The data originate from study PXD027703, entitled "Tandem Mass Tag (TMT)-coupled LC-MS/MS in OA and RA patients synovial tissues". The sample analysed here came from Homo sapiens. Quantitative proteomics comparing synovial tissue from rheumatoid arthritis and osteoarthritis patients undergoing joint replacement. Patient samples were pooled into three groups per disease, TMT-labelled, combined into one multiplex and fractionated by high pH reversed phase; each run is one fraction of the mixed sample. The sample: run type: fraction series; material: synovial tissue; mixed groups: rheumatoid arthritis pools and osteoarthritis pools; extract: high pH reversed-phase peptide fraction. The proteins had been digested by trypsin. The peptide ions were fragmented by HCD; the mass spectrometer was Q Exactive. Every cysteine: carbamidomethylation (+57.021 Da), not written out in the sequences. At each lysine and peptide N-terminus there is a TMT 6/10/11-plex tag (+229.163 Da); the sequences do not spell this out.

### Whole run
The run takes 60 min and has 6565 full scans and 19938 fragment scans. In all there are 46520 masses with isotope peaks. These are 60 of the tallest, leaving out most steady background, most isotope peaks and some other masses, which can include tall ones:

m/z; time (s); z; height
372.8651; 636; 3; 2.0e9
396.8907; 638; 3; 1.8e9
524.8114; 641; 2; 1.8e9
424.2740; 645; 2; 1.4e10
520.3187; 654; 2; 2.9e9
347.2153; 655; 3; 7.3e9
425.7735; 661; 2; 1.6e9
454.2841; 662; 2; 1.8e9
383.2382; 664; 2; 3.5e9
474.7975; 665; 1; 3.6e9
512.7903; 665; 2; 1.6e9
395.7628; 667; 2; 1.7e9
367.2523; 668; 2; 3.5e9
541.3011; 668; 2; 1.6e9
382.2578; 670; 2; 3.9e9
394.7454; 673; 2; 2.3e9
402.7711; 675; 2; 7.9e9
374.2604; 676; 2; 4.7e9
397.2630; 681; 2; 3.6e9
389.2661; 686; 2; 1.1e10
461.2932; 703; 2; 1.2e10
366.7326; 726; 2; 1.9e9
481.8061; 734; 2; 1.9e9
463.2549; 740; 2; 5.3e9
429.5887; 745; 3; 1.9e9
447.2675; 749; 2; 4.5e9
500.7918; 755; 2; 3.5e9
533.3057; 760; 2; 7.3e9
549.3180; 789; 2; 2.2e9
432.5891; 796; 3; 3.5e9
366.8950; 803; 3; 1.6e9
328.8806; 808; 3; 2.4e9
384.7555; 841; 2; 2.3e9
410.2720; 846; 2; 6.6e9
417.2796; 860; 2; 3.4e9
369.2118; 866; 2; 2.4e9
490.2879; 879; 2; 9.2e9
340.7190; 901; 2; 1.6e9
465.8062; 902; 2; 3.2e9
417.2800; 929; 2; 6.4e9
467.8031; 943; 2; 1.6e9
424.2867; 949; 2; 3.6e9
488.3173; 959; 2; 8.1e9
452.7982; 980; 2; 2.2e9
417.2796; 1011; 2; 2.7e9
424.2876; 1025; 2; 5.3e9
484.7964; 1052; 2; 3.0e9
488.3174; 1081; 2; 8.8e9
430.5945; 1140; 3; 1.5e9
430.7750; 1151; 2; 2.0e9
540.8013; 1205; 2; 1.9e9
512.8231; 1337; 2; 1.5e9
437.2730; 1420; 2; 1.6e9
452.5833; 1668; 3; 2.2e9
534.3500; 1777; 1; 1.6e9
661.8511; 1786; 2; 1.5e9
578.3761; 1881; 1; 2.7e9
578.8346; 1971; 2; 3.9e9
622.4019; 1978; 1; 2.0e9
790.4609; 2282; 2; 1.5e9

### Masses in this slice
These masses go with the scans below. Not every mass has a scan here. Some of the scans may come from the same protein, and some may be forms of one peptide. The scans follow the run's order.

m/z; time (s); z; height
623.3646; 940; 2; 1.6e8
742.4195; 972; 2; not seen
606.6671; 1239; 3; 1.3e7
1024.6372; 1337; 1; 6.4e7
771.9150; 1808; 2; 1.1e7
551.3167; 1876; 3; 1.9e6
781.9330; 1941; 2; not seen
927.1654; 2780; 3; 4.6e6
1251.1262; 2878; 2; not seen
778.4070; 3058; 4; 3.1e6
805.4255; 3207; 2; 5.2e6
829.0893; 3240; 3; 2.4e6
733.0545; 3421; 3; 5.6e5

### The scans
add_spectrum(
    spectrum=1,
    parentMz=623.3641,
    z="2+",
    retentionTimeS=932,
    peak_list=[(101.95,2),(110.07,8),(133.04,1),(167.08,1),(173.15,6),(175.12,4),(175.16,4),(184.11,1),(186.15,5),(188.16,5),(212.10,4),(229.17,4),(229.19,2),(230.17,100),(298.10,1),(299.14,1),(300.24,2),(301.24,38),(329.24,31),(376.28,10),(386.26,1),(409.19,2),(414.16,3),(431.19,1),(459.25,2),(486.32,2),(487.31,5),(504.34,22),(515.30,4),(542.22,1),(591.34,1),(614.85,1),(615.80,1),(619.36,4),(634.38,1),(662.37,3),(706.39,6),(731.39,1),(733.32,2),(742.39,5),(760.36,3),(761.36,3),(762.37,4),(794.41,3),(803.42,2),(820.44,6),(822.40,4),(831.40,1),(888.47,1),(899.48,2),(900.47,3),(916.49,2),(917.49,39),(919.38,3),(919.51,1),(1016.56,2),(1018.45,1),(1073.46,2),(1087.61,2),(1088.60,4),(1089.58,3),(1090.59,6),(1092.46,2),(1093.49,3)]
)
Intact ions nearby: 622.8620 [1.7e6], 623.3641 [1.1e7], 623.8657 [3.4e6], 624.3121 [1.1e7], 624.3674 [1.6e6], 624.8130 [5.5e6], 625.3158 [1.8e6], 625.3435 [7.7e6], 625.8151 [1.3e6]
Ion assignments:
376.28,y1
504.34,y2
619.36,y3
706.39,y4
820.44,y5
917.49,y6
459.25,y6^2
329.24,b1
742.39,b5
486.32,y2-H2O
487.31,y2-NH3
803.42,y5-NH3
899.48,y6-H2O
900.47,y6-NH3
301.24,a1
614.85,parent-NH3^2
184.11,internal PN-CO
212.10,internal PN
299.14,internal PNS
414.16,internal PNSD
542.22,internal PNSDQ
230.17,whole tag
Top hit: VPNSDQK 99%
Protein: Cartilage oligomeric matrix protein (COMP, P49747)

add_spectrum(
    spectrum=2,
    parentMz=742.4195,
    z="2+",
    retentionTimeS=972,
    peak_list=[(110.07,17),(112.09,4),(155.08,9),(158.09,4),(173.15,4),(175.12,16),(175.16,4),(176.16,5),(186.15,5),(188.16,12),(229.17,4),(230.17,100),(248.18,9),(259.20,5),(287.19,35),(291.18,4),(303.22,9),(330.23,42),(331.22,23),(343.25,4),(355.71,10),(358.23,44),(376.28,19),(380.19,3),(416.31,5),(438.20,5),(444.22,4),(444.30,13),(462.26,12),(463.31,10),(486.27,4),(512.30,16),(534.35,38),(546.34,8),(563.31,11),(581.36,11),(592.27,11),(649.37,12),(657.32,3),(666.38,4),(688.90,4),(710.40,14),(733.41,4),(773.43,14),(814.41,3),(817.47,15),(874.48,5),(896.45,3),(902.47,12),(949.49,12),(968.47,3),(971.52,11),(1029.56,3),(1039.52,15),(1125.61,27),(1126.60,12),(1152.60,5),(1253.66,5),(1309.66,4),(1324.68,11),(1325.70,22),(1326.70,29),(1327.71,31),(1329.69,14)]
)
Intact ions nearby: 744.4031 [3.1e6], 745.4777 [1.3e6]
Ion assignments:
175.12,y1
773.43,y7
902.47,y8
1039.52,y9
1152.60,y10
331.22,b1
444.30,b2
581.36,b3
710.40,b4
462.26,b6^2
158.09,y1-NH3
444.22,y4-NH3
657.32,y6-NH3
303.22,a1
416.31,a2
733.41,parent-NH3^2
380.19,internal IHE
110.07,imm(H)
112.09,imm(R-NH3)
230.17,whole tag
Top hit: TIHEVNVQGTR as its M+1 isotope 99%
Protein: 3 beta-hydroxysteroid dehydrogenase type 7 (HSD3B7, Q9H2F3)

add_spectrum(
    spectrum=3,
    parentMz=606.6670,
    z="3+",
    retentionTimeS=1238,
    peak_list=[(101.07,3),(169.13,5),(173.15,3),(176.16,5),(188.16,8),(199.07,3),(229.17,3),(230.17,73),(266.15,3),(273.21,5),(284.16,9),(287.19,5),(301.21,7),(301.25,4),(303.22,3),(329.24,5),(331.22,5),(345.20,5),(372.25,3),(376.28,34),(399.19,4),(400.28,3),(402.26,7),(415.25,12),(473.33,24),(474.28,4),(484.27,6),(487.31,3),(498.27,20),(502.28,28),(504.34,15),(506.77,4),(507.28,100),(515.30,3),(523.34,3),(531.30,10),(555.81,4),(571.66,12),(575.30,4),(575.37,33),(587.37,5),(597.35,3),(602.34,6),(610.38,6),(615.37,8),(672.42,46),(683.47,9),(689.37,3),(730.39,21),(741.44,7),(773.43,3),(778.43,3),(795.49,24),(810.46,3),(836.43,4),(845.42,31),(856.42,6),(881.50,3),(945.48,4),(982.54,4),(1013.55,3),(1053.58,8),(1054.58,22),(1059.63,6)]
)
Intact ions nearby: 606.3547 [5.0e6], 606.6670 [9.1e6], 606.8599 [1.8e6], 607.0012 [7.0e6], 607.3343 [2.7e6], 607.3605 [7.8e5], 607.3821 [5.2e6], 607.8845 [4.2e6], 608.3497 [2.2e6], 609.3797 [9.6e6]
Ion assignments: none made
Top hit: unknown

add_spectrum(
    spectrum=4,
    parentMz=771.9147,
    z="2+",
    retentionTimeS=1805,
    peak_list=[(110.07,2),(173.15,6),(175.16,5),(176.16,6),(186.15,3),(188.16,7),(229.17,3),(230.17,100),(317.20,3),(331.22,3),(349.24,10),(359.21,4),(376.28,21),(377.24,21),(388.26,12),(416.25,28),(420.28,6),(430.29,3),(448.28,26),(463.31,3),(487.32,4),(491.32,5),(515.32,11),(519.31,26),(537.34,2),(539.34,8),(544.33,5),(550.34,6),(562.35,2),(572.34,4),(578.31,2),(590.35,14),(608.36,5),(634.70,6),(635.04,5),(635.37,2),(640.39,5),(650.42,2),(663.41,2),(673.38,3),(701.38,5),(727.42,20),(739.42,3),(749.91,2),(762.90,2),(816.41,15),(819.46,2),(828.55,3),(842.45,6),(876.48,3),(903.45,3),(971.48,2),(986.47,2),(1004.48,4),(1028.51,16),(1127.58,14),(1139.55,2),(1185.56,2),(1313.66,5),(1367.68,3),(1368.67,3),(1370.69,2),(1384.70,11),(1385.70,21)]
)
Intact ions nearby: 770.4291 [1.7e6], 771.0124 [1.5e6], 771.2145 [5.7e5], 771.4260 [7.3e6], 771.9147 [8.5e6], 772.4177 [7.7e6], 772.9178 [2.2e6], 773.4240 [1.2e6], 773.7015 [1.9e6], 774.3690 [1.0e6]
Ion assignments:
376.28,y1
539.34,y2
640.39,y3
727.42,y4
842.45,y5
971.48,y6
1028.51,y7
1127.58,y8
416.25,b1
515.32,b2
572.34,b3
701.38,b4
816.41,b5
903.45,b6
1004.48,b7
986.47,b7-H2O
388.26,a1
487.32,a2
762.90,parent-H2O^2
230.17,whole tag
Top hit: WVGEDSTYK 99%
Protein: Large ribosomal subunit protein eL15 (RPL15, P61313)

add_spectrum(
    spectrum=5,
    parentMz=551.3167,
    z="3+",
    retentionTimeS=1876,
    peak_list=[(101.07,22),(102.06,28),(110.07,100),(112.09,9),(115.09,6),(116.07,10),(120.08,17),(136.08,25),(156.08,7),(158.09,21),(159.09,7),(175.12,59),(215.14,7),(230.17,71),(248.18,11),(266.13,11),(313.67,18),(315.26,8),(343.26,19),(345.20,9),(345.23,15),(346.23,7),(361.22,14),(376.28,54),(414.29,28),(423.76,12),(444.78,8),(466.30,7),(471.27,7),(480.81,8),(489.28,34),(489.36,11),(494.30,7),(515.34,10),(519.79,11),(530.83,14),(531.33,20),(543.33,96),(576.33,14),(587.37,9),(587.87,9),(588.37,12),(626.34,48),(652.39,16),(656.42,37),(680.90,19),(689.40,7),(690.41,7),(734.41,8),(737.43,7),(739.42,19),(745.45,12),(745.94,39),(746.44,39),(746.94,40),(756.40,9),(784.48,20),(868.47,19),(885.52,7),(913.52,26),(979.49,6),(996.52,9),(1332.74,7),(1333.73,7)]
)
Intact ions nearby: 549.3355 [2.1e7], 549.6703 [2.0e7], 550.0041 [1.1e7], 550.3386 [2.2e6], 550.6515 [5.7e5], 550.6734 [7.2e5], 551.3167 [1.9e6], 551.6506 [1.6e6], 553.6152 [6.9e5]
Ion assignments:
175.12,y1
361.22,y3
489.28,y4
626.34,y5
313.67,y5^2
739.42,y6
868.47,y7
996.52,y8
343.26,b1
414.29,b2
543.33,b3
656.42,b4
784.48,b5
913.52,b6
158.09,y1-NH3
471.27,y4-H2O
979.49,y8-NH3
315.26,a1
515.34,a3
885.52,a6
266.13,internal HQ
101.07,imm(Q)
102.06,imm(E)
110.07,imm(H)
112.09,imm(R-NH3)
230.17,whole tag
Top hit: LAEIQELHQSVR 99%
Protein: Coiled-coil domain-containing protein 22 (CCDC22, O60826)

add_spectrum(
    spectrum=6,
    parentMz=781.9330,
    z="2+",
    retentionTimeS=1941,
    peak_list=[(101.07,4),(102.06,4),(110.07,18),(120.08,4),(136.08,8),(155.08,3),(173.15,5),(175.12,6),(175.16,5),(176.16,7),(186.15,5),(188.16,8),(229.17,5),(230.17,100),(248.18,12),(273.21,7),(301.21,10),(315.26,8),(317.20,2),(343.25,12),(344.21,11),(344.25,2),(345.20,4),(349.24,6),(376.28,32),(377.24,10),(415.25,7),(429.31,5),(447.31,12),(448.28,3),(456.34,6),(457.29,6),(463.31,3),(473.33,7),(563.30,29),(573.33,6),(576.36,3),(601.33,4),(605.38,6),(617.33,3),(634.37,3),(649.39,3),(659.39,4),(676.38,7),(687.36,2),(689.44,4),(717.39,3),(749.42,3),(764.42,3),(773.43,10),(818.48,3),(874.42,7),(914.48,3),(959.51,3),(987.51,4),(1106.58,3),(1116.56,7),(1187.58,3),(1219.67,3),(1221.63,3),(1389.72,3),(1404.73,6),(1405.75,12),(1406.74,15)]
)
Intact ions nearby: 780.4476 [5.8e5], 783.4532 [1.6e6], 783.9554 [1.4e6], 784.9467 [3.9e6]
Ion assignments:
376.28,y1
447.31,y2
576.36,y3
689.44,y4
818.48,y5
1106.58,y7
1219.67,y8
344.21,b1
457.29,b2
617.33,b3
874.42,b5
987.51,b6
1116.56,b7
1187.58,b8
601.33,y8-H2O^2
429.31,a2
773.43,parent-NH3^2
101.07,imm(Q)
102.06,imm(E)
230.17,whole tag
Top hit: NLCQELEAK 99%
Protein: Rho GTPase-activating protein 18 (ARHGAP18, Q8N392)

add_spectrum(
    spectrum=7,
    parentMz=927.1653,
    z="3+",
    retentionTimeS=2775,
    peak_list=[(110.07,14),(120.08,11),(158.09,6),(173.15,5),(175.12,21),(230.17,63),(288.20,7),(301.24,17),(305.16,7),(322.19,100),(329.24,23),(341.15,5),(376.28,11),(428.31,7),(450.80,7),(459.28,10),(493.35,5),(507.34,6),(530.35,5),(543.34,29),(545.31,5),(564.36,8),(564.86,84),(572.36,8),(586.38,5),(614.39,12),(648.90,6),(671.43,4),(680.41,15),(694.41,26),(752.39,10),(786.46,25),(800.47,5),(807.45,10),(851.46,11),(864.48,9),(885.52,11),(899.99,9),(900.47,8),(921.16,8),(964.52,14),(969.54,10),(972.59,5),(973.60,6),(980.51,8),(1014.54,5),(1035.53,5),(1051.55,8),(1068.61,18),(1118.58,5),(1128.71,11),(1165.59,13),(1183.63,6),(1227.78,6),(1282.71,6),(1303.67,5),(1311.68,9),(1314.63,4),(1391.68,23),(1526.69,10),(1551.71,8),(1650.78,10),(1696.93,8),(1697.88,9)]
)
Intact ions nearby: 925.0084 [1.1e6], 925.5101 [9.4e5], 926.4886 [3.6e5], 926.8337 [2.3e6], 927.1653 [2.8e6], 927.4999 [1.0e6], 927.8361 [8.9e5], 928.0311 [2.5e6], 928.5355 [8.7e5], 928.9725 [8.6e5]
Ion assignments:
175.12,y1
322.19,y2
752.39,y6
851.46,y7
980.51,y8
1051.55,y9
1165.59,y10
1391.68,y12
1551.71,y13
1650.78,y14
1118.58,y17^2
329.24,b1
428.31,b2
543.34,b3
450.80,b4^2
507.34,b5^2
1128.71,b6
564.86,b6^2
1227.78,b7
614.39,b7^2
694.41,b8^2
807.45,b10^2
864.48,b11^2
899.99,b12^2
964.52,b13^2
158.09,y1-NH3
305.16,y2-NH3
301.24,a1
921.16,parent-NH3^3
341.15,internal PEN
572.36,internal VDK
586.38,internal DKI
120.08,imm(F)
230.17,whole tag
Top hit: VVDKIDVCPENAEVTLTDFR as its M+1 isotope 99%
Protein: Cartilage oligomeric matrix protein (COMP, P49747)

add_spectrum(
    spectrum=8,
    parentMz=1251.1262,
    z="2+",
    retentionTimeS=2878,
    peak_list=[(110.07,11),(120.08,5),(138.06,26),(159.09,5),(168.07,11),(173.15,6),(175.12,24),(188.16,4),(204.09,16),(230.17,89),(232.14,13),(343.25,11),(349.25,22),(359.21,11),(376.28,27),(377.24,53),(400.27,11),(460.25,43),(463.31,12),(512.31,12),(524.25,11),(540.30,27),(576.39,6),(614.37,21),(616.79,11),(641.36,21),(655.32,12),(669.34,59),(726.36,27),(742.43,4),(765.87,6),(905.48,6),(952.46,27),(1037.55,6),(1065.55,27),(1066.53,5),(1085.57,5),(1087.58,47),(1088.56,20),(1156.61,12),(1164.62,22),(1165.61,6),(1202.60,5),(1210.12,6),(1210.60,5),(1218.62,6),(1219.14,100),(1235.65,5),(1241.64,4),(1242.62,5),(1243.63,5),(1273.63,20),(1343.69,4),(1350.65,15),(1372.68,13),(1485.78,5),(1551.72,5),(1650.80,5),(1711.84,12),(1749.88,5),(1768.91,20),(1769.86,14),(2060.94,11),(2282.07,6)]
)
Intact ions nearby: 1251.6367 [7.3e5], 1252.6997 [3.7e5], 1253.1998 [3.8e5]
Ion assignments:
175.12,y1
524.25,y4
377.24,b1
540.30,b2
669.34,b3
726.36,b4
952.46,b6
1065.55,b7
1164.62,b8
1235.65,b9
1350.65,b10
1650.80,b13
1749.88,b14
460.25,y4-CH4SO
1087.58,y10-CH4SO
1202.60,y11-CH4SO
1273.63,y12-CH4SO
1768.91,y17-CH4SO
349.25,a1
512.31,a2
641.36,a3
1037.55,a7
1242.62,parent-NH3^2
120.08,imm(F)
230.17,whole tag
Top hit: FYEGPELVADSNVVLDTTM[+15.9949]R 99%
Protein: Cartilage oligomeric matrix protein (COMP, P49747)

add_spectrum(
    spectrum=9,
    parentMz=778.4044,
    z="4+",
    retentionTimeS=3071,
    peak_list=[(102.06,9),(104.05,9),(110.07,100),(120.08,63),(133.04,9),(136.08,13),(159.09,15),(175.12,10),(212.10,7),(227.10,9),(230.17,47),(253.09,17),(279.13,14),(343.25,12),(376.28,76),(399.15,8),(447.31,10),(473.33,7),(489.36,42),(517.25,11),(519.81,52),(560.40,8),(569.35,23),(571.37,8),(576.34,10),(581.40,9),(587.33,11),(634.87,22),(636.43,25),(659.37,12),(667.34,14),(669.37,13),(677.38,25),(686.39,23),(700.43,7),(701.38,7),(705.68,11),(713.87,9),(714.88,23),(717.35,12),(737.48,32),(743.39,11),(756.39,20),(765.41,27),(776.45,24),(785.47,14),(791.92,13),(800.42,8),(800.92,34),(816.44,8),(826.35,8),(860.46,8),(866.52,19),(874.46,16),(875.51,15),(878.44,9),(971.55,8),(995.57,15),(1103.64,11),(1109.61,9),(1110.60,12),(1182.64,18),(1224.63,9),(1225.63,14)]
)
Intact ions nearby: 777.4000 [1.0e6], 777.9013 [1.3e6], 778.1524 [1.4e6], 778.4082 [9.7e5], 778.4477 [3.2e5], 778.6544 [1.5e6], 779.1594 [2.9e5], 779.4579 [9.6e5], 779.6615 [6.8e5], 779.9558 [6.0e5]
Ion assignments:
175.12,y1
587.33,y5
686.39,y6
785.47,y7
971.55,y8
1182.64,y10
576.34,b3
677.38,b4
776.45,b5
875.51,b6
1103.64,b8
669.37,y6-NH3
659.37,b4-H2O
399.15,internal DPEG
102.06,imm(E)
120.08,imm(F)
159.09,imm(W)
230.17,whole tag
Top hit: AFQTVVLDPEGDAQIDPNWVVLNQGR 90%
Protein: Cartilage oligomeric matrix protein (COMP, P49747)

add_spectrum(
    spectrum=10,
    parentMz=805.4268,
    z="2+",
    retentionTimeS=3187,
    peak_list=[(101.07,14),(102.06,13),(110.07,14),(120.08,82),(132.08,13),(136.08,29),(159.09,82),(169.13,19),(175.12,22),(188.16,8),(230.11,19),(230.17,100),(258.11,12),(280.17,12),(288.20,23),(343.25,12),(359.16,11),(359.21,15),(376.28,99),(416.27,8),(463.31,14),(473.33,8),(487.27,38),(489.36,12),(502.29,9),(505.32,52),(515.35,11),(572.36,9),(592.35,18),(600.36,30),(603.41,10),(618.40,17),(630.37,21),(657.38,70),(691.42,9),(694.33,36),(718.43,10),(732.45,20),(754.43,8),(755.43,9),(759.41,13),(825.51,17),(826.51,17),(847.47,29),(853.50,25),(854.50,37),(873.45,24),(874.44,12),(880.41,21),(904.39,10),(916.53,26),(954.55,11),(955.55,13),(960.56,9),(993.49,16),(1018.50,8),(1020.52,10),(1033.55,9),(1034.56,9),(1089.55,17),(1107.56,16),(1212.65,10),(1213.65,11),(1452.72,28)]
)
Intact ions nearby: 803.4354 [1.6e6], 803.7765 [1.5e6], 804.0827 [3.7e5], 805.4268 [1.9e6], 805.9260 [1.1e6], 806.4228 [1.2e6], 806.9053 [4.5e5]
Ion assignments:
175.12,y1
288.20,y2
916.53,y7
694.33,b4
880.41,b5
993.49,b6
102.06,imm(E)
136.08,imm(Y)
159.09,imm(W)
230.17,whole tag
Top hit: GYEDWLLSEIR 99%
Protein: Alpha-actinin-3 (ACTN3, Q08043)

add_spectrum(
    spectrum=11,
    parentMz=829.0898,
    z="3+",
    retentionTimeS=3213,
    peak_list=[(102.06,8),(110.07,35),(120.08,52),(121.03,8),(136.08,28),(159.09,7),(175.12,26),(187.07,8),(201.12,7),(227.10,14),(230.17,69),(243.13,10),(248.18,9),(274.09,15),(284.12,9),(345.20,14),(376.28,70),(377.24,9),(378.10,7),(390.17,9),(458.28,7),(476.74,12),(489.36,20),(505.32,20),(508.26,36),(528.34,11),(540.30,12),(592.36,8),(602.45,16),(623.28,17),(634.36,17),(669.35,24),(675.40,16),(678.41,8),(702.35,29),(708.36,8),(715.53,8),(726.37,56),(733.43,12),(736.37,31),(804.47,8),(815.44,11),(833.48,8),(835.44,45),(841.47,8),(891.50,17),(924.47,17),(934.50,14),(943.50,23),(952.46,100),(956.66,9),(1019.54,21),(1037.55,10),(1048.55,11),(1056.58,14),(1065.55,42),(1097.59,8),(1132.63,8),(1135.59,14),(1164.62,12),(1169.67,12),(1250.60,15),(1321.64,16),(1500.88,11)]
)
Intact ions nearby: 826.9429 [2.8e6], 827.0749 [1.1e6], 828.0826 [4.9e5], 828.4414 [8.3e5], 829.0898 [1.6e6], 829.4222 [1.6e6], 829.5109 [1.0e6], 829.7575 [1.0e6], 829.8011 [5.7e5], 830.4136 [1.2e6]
Relative to scan 8, the neutral mass is about 15.99 Da lighter. Recurring here: that scan's b1, b2, b3, b4, b6, b7, b8 and y1. Shifted by that mass: that scan's y4 to 508.26.
Ion assignments:
175.12,y1
508.26,y4
623.28,y5
736.37,y6
835.44,y7
934.50,y8
1048.55,y9
1135.59,y10
1250.60,y11
1321.64,y12
377.24,b1
540.30,b2
669.35,b3
726.37,b4
952.46,b6
1065.55,b7
1164.62,b8
702.35,y13-NH3^2
708.36,b4-H2O
924.47,a6
1037.55,a7
187.07,internal EG
227.10,internal PE
243.13,internal EL
284.12,internal EGP
102.06,imm(E)
120.08,imm(F)
136.08,imm(Y)
230.17,whole tag
Top hit: FYEGPELVADSNVVLDTTMR 99%
Protein: Cartilage oligomeric matrix protein (COMP, P49747)
Probably mixed in: DLEDLQILIK (2+), giving y1 376.28, b2 458.28, y2 489.36, y3 602.45, y4 715.53, b5 815.44, b6 943.50, b7 1056.58, b8 1169.67

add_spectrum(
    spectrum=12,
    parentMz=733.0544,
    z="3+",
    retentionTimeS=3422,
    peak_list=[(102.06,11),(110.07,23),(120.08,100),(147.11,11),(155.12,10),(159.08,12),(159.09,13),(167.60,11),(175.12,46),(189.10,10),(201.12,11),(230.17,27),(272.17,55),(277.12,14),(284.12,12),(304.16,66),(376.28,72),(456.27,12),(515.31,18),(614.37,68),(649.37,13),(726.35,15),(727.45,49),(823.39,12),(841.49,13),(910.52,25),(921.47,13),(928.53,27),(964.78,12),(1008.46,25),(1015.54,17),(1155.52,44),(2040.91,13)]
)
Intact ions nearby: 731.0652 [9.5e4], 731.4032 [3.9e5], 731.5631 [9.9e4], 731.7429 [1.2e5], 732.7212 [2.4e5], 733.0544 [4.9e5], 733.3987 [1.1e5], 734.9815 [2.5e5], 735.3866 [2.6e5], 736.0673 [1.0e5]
Ion assignments:
175.12,y1
304.16,y2
1008.46,y8
1155.52,y9
515.31,b3
614.37,b4
727.45,b5
841.49,b6
928.53,b7
726.35,y12-H2O^2
910.52,b7-H2O
201.12,internal SI
277.12,internal FE
102.06,imm(E)
120.08,imm(F)
230.17,whole tag
Top hit: VGEVLNSIFFELEADER as its M+1 isotope 99%
Protein: Angiotensinogen (AGT, P01019)

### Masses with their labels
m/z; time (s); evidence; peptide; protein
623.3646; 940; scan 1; VPNSDQK; COMP
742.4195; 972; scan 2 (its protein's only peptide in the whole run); TIHEVNVQGTR as its M+1 isotope; HSD3B7 (rests on one peptide)
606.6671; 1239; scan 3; no label; -
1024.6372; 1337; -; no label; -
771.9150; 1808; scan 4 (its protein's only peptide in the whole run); WVGEDSTYK; RPL15 (rests on one peptide)
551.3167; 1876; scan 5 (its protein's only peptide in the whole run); LAEIQELHQSVR; CCDC22 (rests on one peptide)
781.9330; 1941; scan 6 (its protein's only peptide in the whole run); NLCQELEAK; ARHGAP18 (rests on one peptide)
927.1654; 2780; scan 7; VVDKIDVCPENAEVTLTDFR as its M+1 isotope; COMP
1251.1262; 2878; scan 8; FYEGPELVADSNVVLDTTM[+15.9949]R; COMP
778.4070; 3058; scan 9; AFQTVVLDPEGDAQIDPNWVVLNQGR; COMP
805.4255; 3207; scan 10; GYEDWLLSEIR; ACTN3
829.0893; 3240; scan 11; FYEGPELVADSNVVLDTTMR; COMP
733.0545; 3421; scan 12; VGEVLNSIFFELEADER as its M+1 isotope; AGT

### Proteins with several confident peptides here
- Scans 1, 7, 8, 9 and 11: 4 peptides of Cartilage oligomeric matrix protein (COMP, P49747). These scans cover residues 390-396, 513-558 and 699-718 of its 757 residues.